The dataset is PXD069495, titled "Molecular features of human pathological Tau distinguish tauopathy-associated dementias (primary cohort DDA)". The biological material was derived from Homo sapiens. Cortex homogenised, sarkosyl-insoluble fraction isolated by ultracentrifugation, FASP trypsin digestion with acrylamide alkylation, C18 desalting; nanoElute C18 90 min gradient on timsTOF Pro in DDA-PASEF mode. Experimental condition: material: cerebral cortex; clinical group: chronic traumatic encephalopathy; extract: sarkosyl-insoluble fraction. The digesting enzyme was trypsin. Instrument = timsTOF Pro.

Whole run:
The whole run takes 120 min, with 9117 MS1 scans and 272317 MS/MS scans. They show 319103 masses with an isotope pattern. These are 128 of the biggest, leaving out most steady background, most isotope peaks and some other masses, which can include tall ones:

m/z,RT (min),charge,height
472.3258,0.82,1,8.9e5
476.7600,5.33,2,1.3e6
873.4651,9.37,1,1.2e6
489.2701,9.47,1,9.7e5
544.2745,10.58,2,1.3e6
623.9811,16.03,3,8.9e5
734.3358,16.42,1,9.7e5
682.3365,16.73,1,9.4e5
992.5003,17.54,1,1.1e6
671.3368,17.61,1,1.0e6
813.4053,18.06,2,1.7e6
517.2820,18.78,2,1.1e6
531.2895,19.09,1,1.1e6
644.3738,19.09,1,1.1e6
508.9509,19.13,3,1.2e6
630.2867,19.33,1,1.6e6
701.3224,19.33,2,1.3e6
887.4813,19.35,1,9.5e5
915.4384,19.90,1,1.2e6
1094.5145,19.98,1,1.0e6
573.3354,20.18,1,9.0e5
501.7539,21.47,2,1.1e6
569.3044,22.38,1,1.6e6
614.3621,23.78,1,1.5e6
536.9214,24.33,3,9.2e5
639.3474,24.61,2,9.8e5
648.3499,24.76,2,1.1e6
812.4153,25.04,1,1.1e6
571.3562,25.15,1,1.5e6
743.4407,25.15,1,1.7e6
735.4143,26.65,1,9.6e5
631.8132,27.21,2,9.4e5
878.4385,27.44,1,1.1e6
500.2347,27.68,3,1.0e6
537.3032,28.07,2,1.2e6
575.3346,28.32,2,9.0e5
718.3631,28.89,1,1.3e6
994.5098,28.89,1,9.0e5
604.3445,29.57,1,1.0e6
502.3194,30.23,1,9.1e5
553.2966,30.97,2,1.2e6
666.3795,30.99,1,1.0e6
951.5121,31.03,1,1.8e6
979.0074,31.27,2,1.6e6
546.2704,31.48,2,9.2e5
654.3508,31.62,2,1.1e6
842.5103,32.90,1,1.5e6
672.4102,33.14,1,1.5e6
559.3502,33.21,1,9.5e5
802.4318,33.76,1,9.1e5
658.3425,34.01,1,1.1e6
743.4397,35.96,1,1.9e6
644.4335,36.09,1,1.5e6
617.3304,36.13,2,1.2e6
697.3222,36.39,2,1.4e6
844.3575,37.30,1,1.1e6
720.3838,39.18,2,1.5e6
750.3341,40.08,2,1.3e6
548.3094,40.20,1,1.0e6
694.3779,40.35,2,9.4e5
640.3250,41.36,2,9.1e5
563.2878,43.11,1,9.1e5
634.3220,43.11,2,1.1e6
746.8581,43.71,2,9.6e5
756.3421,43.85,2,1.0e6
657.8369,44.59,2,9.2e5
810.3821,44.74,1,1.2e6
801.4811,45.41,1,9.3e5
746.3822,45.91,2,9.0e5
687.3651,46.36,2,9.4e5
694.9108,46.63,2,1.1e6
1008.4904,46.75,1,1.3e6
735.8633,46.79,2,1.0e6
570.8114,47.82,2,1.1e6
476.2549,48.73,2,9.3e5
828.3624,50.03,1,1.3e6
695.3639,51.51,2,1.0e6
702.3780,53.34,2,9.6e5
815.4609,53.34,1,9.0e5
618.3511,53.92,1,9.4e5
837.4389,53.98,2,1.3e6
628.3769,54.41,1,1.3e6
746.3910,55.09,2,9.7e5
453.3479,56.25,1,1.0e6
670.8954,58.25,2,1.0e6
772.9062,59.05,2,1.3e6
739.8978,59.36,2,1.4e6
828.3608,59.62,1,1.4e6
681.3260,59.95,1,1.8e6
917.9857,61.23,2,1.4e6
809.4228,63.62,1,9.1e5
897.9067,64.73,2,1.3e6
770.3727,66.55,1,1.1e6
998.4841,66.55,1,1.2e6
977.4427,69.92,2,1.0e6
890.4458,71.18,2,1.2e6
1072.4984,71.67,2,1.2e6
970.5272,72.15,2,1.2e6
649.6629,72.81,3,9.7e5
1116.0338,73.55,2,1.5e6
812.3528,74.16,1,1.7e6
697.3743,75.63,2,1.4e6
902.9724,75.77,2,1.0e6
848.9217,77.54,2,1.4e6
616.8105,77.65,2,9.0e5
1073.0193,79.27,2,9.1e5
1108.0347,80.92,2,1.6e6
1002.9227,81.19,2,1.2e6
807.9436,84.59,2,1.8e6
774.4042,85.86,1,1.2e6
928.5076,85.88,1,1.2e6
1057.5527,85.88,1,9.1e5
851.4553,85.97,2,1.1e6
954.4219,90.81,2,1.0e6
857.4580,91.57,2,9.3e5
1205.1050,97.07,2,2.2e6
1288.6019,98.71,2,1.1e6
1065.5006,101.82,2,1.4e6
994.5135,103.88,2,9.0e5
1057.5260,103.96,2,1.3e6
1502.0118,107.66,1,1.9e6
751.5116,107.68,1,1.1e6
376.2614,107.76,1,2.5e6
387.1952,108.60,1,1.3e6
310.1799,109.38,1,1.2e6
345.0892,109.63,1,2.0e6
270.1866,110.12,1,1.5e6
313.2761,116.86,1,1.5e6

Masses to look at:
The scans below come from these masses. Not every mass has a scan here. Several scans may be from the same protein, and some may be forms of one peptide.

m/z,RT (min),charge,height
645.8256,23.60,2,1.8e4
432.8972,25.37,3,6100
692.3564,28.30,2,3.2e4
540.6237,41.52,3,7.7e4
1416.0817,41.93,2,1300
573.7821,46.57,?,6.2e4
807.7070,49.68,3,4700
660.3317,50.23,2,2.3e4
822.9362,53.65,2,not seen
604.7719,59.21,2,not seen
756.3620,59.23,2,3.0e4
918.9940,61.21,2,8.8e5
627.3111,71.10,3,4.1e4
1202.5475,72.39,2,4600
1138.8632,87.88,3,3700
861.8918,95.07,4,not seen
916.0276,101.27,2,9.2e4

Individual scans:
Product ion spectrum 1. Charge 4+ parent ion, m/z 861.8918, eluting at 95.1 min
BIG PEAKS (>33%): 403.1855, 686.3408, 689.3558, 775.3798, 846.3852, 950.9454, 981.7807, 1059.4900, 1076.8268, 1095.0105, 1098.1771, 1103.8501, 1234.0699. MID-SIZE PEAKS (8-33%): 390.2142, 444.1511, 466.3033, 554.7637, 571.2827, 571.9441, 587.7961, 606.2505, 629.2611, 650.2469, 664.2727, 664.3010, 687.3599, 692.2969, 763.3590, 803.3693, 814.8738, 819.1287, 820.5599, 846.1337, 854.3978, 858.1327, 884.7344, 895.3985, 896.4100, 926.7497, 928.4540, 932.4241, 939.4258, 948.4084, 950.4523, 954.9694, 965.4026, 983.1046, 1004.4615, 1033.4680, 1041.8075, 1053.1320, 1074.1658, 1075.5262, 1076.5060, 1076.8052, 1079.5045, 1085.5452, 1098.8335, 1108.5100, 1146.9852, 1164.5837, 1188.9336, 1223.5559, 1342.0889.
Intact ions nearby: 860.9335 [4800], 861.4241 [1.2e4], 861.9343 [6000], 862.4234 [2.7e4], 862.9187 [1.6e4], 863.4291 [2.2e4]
What each peak is:
444.1511  b5-H2O
571.2827  y14+++
650.2469  b7
686.3408  y6
932.4241  y24+++
950.4523  y16++
1033.4680  y27+++
1059.4900  y18++
1095.0105  y19++
What it could be:
* AM[+15.9949]AGDTSLSENYAFAGMYHVFDQHVDEAVPR, probability 0.60

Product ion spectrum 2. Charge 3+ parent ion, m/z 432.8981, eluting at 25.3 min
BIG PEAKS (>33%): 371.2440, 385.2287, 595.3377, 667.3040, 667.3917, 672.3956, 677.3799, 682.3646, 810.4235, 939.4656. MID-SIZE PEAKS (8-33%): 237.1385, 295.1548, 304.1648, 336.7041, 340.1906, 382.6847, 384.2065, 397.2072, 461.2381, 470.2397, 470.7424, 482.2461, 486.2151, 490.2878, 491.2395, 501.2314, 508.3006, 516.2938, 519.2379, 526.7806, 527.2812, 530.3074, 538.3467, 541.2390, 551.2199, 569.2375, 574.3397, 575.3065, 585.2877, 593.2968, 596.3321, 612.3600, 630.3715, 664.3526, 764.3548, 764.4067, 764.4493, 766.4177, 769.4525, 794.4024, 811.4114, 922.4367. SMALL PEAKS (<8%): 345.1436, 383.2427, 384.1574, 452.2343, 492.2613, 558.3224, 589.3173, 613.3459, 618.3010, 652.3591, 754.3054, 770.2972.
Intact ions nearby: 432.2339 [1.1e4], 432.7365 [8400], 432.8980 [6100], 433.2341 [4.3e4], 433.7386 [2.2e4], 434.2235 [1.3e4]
What each peak is:
340.1906  int(PIE)
345.1436  int(EQS)
371.2440  y3
397.2072  y7-NH3++
461.2381  y8-H2O++
470.2397  y8++
470.7424  y8++ M+1
490.2878  y4-H2O
508.3006  y4
526.7806  y9++
575.3065  y10++
595.3377  y5
664.3526  y6-H2O
682.3646  y6
810.4235  y7
922.4367  y8-NH3
939.4656  y8
What it could be:
* FPIEQSSHPVR, probability 0.99

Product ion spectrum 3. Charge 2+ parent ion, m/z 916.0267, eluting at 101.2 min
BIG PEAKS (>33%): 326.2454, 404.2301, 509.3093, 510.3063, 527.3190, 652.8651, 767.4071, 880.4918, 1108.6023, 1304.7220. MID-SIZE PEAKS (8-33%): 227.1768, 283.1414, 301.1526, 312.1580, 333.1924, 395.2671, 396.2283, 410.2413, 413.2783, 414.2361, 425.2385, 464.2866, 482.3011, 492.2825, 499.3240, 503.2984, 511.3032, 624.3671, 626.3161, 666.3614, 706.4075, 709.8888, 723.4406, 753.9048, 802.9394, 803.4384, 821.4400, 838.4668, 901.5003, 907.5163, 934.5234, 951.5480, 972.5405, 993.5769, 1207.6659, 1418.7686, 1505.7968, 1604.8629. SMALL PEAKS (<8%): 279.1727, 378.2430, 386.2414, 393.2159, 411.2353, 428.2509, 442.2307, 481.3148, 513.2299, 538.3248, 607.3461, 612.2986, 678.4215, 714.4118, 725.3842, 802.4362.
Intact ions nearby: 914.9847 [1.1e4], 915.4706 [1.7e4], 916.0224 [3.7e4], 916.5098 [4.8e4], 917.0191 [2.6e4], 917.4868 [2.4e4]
What each peak is: no assignments
What it could be: unassigned

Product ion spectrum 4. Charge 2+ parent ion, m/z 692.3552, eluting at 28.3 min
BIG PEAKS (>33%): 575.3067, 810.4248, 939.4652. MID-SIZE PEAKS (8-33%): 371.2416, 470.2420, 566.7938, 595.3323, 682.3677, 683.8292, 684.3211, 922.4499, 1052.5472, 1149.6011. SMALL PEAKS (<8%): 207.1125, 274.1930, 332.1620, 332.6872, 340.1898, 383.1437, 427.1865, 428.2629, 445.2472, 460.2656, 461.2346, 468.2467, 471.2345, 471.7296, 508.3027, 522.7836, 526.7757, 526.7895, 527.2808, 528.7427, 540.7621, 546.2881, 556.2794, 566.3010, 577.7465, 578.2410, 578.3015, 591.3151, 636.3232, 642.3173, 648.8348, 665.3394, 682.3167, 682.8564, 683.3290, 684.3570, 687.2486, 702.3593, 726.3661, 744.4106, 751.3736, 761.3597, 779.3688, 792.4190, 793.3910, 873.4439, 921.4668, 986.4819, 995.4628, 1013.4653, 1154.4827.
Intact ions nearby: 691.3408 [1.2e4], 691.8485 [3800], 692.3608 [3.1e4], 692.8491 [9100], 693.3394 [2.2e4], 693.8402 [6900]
Against scan 2, the neutral mass is about 87.02 Da heavier. Shared peaks include that scan's y4, y5, y6, y7, y8, y8++, y9++ and y10++.
What each peak is:
207.1125  a2
332.1620  b3
340.1898  int(PIE)
371.2416  y3
445.2472  b4
461.2346  y8-H2O++
468.2467  int(PIEQ)
470.2420  y8++
508.3027  y4
526.7757  y9++
556.2794  b5-H2O
566.3010  y10-H2O++
566.7938  y10-NH3++
575.3067  y10++
578.3015  y5-NH3
595.3323  y5
648.8348  y11++
665.3394  y6-NH3
682.3677  y6
702.3593  b6
792.4190  y7-H2O
793.3910  y7-NH3
810.4248  y7
921.4668  y8-H2O
922.4499  y8-NH3
939.4652  y8
995.4628  b9-H2O
1013.4653  b9
1052.5472  y9
1149.6011  y10
What it could be:
* SFPIEQSSHPVR, probability 0.99

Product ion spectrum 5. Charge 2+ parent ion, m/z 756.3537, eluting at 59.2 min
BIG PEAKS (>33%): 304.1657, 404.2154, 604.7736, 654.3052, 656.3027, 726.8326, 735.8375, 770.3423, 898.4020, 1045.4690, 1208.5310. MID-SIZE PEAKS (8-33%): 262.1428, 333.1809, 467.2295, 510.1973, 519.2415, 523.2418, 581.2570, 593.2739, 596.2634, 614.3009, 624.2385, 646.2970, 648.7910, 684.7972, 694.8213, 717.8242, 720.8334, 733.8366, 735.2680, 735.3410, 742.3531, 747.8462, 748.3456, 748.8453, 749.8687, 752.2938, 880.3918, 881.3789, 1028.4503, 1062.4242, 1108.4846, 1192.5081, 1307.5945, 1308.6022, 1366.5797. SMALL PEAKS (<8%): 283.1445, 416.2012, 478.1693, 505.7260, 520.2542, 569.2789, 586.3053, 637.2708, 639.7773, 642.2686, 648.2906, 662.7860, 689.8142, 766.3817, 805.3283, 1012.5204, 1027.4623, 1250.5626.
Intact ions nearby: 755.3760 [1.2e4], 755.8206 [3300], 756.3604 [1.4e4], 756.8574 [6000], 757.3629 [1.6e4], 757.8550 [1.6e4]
What each peak is:
262.1428  y2
304.1657  b3
333.1809  y3
404.2154  y4
467.2295  b4
519.2415  y5
523.2418  y9++
581.2570  b10-H2O++
586.3053  a5
596.2634  y10-NH3++
604.7736  y10++
614.3009  b5
654.3052  y11++
656.3027  y6
742.3531  b6
747.8462  prec-NH3++
748.3456  prec-NH3++ M+1
748.8453  prec-NH3++ M+2
770.3423  y7
880.3918  y8-H2O
881.3789  y8-NH3
898.4020  y8
1027.4623  y9-H2O
1028.4503  y9-NH3
1045.4690  y9
1108.4846  b9
1208.5310  y10
1250.5626  b11
1307.5945  y11
1308.6022  y11 M+1
What it could be:
* GFVYFQNHDAADK, probability 0.99

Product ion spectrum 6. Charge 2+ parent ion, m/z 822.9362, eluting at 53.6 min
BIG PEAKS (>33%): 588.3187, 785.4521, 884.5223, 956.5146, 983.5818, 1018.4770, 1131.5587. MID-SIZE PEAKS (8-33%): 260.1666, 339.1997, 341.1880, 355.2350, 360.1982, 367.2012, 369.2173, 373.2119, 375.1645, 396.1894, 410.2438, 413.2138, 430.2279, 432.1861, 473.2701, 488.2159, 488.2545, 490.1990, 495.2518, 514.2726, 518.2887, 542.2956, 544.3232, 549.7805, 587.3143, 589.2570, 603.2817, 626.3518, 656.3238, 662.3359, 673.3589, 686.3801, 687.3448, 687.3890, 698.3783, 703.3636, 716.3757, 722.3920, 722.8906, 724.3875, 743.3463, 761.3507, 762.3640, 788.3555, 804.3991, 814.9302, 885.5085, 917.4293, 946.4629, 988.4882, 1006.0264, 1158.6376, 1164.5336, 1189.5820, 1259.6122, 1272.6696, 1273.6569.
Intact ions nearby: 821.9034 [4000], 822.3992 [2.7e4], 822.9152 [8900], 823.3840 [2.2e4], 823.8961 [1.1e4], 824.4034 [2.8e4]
What each peak is:
373.2119  b4
473.2701  y4
488.2159  int(DC[+71.0371]VV)
490.1990  int(TDC[+71.0371]V)
587.3143  y5
686.3801  y6
687.3448  y12++
743.3463  b7-H2O
761.3507  b7
785.4521  y7
884.5223  y8
983.5818  y9
1272.6696  y11
What it could be:
* GTLTDC[+71.0371]VVVVNPQTK, probability 0.99

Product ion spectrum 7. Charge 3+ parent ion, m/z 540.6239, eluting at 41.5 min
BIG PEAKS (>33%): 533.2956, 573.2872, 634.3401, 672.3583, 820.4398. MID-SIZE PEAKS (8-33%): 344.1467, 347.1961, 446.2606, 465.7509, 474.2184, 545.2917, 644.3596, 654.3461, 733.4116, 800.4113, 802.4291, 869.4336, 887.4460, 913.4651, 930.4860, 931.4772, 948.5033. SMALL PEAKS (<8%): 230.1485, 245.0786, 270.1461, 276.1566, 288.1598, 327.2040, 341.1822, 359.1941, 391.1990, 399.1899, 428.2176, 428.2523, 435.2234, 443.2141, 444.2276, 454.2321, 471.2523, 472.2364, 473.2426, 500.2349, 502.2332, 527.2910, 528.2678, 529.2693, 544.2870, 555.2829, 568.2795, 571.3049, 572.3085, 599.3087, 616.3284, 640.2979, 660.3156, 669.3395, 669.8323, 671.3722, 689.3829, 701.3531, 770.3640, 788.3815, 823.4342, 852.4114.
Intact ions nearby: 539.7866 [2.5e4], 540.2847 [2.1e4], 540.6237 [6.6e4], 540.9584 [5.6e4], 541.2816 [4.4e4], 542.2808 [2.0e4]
What each peak is: no assignments
What it could be: unidentified

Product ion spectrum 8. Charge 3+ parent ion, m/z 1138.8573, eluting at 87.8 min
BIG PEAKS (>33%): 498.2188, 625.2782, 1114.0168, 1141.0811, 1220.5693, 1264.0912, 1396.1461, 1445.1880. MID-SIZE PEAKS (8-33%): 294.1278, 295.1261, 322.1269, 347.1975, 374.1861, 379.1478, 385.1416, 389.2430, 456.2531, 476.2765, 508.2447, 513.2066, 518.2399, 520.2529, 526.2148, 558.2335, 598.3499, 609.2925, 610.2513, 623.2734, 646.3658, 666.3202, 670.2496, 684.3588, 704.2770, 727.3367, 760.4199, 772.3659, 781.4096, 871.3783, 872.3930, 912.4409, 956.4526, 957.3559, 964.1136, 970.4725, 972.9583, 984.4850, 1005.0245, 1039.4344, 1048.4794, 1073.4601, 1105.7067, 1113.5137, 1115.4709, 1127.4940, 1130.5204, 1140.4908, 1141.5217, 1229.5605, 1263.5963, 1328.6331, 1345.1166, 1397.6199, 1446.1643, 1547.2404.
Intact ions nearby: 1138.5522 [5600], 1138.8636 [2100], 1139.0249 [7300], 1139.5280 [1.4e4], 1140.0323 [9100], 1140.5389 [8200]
What each peak is:
294.1278  a2
322.1269  b2
379.1478  b3
389.2430  y3
498.2188  a4
520.2529  int(PHAVD)
526.2148  b4
625.2782  b5
760.4199  y7
871.3783  b7-H2O
984.4850  y20++
1073.4601  b9-NH3
1113.5137  y22++
1263.5963  y25++
1264.0912  y25++ M+1
1345.1166  y26++
1445.1880  y28++
1547.2404  y30++
What it could be:
* C[+71.0371]FGFVTYSNVEEADAAMAASPHAVDGNTVELK, probability 0.90

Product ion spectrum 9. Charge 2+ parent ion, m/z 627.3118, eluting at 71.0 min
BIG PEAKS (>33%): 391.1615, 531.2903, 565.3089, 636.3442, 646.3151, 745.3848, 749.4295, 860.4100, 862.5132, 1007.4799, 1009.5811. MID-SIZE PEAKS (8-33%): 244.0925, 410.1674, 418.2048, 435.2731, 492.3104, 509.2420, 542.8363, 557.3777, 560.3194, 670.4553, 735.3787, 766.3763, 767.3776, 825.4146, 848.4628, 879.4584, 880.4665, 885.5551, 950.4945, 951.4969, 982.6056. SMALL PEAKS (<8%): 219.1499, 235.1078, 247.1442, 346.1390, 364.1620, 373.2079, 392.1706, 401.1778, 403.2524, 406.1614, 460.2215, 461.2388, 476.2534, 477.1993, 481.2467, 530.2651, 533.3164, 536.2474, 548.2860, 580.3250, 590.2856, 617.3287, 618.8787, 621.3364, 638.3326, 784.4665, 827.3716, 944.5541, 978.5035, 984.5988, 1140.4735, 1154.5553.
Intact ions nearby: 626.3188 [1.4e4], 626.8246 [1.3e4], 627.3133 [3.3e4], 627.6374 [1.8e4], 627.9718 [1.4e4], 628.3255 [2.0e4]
What each peak is:
219.1499  a2
244.0925  int(GGE)
247.1442  b2
401.1778  y4-NH3
418.2048  y4
477.1993  int(FDVD)
481.2467  a4
509.2420  b4
531.2903  y5
646.3151  y6
745.3848  y7
860.4100  y8
1007.4799  y9
1154.5553  y10
What it could be:
* VFFDVDIGGER, probability 0.99
Apparently also in the isolation window: TSLALDESLFR (2+), giving b4 373.2079, y3 435.2731, y6 766.3763, y7 879.4584, y8 950.4945

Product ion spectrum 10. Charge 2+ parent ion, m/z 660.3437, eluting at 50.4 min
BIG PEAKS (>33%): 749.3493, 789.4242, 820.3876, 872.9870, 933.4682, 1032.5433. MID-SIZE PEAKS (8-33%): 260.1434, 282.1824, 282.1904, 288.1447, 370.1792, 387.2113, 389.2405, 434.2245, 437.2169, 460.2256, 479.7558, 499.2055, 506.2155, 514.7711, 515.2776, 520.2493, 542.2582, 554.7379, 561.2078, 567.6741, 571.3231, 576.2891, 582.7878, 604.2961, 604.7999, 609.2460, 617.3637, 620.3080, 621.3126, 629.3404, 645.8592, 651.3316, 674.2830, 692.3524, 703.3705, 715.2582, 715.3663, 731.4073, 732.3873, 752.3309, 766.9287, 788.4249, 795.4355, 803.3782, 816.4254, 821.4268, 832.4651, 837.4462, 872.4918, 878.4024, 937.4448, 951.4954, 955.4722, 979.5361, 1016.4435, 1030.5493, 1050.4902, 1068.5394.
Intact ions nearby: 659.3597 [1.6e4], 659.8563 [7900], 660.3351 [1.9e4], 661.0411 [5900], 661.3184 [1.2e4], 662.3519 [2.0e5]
What each peak is:
260.1434  a2
387.2113  b3
389.2405  y3
571.3231  b5
620.3080  y5
651.3316  prec-H2O++
749.3493  y6
820.3876  y7
933.4682  y8
1032.5433  y9
What it could be:
* LC[+71.0371]VIAEC[+71.0371]GELK, probability 0.99

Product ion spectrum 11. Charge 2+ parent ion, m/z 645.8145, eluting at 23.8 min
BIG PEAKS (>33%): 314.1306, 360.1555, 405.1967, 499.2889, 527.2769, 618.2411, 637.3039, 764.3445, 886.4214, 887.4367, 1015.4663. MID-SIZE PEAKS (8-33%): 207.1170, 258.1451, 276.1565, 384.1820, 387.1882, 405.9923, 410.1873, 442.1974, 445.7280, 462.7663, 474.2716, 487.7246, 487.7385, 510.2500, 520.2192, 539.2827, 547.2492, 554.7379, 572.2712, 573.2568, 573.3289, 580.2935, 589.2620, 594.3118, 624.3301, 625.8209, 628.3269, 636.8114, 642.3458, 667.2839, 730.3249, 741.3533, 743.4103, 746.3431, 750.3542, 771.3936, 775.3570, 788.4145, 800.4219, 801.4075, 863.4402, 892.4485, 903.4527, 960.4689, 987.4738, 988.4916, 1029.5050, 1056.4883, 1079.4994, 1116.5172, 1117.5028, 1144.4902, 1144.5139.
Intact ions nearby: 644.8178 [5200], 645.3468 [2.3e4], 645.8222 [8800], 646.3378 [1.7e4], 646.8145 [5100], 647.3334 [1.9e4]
What each peak is:
258.1451  y2-H2O
276.1565  y2
314.1306  b2-NH3
360.1555  int(PFD)
387.1882  y3-H2O
405.1967  y3
510.2500  b4-NH3
520.2192  y4
527.2769  b4
618.2411  int(PFDEE)
624.3301  b5
636.8114  prec-H2O++
637.3039  prec-NH3++
667.2839  y5
746.3431  y6-H2O
764.3445  y6
771.3936  b6
886.4214  b7
960.4689  y8
987.4738  a8
1015.4663  b8
1116.5172  a9
1144.5139  b9
What it could be:
* C[+71.0371]RPVPFDEEK, probability 0.99

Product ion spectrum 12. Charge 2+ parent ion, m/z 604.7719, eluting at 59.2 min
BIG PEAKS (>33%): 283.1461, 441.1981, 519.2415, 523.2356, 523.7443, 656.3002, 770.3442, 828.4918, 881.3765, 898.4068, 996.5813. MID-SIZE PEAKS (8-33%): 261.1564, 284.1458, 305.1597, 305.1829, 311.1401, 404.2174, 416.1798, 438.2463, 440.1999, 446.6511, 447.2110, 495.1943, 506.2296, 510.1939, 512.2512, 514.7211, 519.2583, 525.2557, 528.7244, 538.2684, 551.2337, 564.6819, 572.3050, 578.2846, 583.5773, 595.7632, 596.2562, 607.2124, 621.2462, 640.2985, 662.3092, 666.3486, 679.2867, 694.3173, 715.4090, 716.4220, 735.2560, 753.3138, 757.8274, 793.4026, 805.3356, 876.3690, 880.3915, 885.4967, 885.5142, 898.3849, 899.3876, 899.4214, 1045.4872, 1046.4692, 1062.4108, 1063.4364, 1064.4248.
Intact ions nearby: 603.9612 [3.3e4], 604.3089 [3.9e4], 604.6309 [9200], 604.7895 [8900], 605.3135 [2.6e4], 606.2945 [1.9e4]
Relative to scan 5, the neutral mass is about 303.16 Da lighter. Shared peaks include scan 5's y4, y5, y6, y7, y8, y9 and y9++. Shifted by that mass: scan 5's b5 to 311.1401 (b2 here), b9 to 805.3356 (b6 here).
What each peak is:
283.1461  a2
311.1401  b2
404.2174  y4
441.1981  y8-NH3++
495.1943  int(QNHD)
514.7211  y9-NH3++
519.2415  y5
523.2356  y9++
595.7632  prec-H2O++
596.2562  prec-NH3++
656.3002  y6
753.3138  y7-NH3
770.3442  y7
805.3356  b6
876.3690  b7
880.3915  y8-H2O
881.3765  y8-NH3
898.4068  y8
1045.4872  y9
What it could be:
* YFQNHDAADK, probability 0.99

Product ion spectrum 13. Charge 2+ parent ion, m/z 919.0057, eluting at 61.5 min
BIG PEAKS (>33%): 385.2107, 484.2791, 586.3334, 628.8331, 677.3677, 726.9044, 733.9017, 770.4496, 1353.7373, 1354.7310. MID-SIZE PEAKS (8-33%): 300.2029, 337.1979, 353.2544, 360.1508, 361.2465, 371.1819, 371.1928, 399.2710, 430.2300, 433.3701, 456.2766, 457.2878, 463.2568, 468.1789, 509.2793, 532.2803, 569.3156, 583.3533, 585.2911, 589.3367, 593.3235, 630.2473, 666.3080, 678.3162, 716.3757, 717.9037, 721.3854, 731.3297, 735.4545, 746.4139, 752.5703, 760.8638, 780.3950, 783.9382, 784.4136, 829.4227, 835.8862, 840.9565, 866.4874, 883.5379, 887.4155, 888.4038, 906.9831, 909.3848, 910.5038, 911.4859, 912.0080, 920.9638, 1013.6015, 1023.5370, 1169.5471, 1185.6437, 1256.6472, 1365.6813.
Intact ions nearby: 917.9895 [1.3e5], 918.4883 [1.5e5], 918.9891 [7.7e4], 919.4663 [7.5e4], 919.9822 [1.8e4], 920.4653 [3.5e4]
What each peak is:
385.2107  b4
430.2300  y4
484.2791  b5
586.3334  y5
593.3235  y10++
628.8331  y11++
677.3677  y12++
717.9037  y13-H2O++
726.9044  y13++
770.4496  y7
784.4136  y14++
840.9565  y15++
883.5379  y8
910.5038  prec-NH3++
1185.6437  y10
1353.7373  y12
1354.7310  y12 M+1
What it could be:
* GVLDVPAC[+71.0371]QIAIRPEGK, probability 0.99

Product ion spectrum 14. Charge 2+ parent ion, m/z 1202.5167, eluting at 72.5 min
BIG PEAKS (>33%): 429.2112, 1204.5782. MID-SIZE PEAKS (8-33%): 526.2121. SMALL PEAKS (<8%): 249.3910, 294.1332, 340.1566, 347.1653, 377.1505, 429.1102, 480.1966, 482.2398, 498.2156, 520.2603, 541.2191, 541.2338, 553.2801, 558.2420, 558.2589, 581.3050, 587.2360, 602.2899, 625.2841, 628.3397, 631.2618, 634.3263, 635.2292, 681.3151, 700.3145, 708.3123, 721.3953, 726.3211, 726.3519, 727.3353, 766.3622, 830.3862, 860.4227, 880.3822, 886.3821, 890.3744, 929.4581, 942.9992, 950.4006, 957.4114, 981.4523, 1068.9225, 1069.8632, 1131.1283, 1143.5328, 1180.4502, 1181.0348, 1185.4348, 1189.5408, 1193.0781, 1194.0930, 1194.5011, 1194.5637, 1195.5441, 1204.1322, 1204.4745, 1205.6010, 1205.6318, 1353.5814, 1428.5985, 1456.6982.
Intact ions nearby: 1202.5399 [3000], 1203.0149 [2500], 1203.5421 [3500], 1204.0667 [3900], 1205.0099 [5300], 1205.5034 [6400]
What each peak is:
340.1566  y3
482.2398  y5
498.2156  a4
526.2121  b4
625.2841  b5
700.3145  y7
708.3123  b6-H2O
726.3211  b6
886.3821  y9
890.3744  y17++
957.4114  y10
1189.5408  b10
1428.5985  y14
What it could be:
* C[+71.0371]FGFVTYSNVEEADAAM[+15.9949]AASPH, probability 0.90

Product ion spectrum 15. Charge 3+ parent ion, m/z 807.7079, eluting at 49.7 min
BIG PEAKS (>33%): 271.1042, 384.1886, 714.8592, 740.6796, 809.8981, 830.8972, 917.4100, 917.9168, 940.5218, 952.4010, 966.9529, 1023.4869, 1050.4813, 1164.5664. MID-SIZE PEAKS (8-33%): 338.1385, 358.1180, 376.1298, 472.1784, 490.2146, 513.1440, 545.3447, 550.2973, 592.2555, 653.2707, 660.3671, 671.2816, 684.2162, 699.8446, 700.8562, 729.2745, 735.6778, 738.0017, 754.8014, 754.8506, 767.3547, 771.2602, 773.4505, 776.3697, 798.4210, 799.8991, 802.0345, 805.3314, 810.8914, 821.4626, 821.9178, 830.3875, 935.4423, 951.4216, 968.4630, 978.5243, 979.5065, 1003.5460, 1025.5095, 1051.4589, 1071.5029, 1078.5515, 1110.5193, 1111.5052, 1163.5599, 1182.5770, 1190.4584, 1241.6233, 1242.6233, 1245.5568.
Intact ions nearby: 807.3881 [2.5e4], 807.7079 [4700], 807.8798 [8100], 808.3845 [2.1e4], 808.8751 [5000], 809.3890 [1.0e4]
What each peak is:
358.1180  b3-H2O
376.1298  b3
472.1784  b4-NH3
545.3447  y5
550.2973  y10-H2O++
660.3671  y6
699.8446  y13++
740.6796  y19+++
773.4505  y7
802.0345  prec-NH3+++
830.3875  y15++
917.4100  y16++
917.9168  y16++ M+1
966.9529  y17++
1003.5460  y9
1023.4869  y18++
1110.5193  y19++
What it could be:
* NSC[+71.0371]IVC[+71.0371]NM[+15.9949]GHSNTEIDVASLR, probability 0.99

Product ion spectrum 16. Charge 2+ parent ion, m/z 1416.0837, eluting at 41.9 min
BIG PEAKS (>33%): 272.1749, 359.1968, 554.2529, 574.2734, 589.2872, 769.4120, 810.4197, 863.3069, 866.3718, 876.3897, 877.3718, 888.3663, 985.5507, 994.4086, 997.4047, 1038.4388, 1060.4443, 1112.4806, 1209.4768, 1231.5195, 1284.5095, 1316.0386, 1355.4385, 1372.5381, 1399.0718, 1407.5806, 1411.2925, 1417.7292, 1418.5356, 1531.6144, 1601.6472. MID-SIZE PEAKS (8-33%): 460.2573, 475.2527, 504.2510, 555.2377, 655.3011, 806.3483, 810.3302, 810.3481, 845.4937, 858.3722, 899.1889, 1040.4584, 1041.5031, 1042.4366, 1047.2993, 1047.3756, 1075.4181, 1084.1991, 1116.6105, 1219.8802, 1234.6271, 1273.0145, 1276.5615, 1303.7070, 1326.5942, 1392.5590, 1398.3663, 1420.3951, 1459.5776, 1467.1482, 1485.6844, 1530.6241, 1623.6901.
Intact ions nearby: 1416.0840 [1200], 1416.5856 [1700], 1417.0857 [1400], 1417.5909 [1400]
What each peak is:
272.1749  y2
359.1968  y3
460.2573  y4
589.2872  y5
806.3483  b8
888.3663  y17++
1038.4388  b10-H2O
1209.4768  y11
1284.5095  b13-NH3
1316.0386  y25++
1372.5381  y12
1407.5806  prec-NH3++
1459.5776  y13
1530.6241  y14
1531.6144  y14 M+1
1601.6472  y15
What it could be:
* SISQSSTDSYSSAASYTDSSDDETSPR, probability 0.90

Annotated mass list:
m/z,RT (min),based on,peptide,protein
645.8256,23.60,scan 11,C[+71.0371]RPVPFDEEK,PLCG1
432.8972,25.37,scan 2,FPIEQSSHPVR,WDR13
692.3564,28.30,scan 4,SFPIEQSSHPVR,WDR13
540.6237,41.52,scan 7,unknown,-
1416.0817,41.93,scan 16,SISQSSTDSYSSAASYTDSSDDETSPR,AHCYL2
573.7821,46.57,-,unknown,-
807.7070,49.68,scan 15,NSC[+71.0371]IVC[+71.0371]NM[+15.9949]GHSNTEIDVASLR,AHCYL2
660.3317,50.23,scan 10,LC[+71.0371]VIAEC[+71.0371]GELK,PPID
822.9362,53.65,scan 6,GTLTDC[+71.0371]VVVVNPQTK,HNRNPA0
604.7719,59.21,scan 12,YFQNHDAADK,HNRNPA0
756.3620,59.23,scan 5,GFVYFQNHDAADK,HNRNPA0
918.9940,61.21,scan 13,GVLDVPAC[+71.0371]QIAIRPEGK,PLCG1
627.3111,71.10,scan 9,VFFDVDIGGER,PPID
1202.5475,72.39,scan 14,C[+71.0371]FGFVTYSNVEEADAAM[+15.9949]AASPH,HNRNPA0
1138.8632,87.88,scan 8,C[+71.0371]FGFVTYSNVEEADAAMAASPHAVDGNTVELK,HNRNPA0
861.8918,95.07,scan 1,AM[+15.9949]AGDTSLSENYAFAGMYHVFDQHVDEAVPR (uncertain),"WDR13, if the peptide is right"
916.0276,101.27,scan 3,unknown,-

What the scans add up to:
- Scans 2 and 4: 2 peptides of WD repeat-containing protein 13 (WDR13, Q9H1Z4). These scans cover residues 398-409 of its 485 residues. Scan 1 may belong here too.
- Scans 5, 6, 8, 12 and 14: 5 peptides of Heterogeneous nuclear ribonucleoprotein A0 (HNRNPA0, Q13151). These scans cover residues 31-45, 49-80 and 142-154 of its 305 residues.
- Scans 9 and 10: 2 peptides of Peptidyl-prolyl cis-trans isomerase D (PPID, Q08752). These scans cover residues 18-28 and 175-185 of its 370 residues.
- Scans 11 and 13: 2 peptides of 1-phosphatidylinositol 4,5-bisphosphate phosphodiesterase gamma-1 (PLCG1, P19174). These scans cover residues 874-890 and 960-969 of its 1290 residues.
- Scans 15 and 16: 2 peptides of Adenosylhomocysteinase 3 (AHCYL2, Q96HN2). These scans cover residues 147-173 and 471-491 of its 611 residues.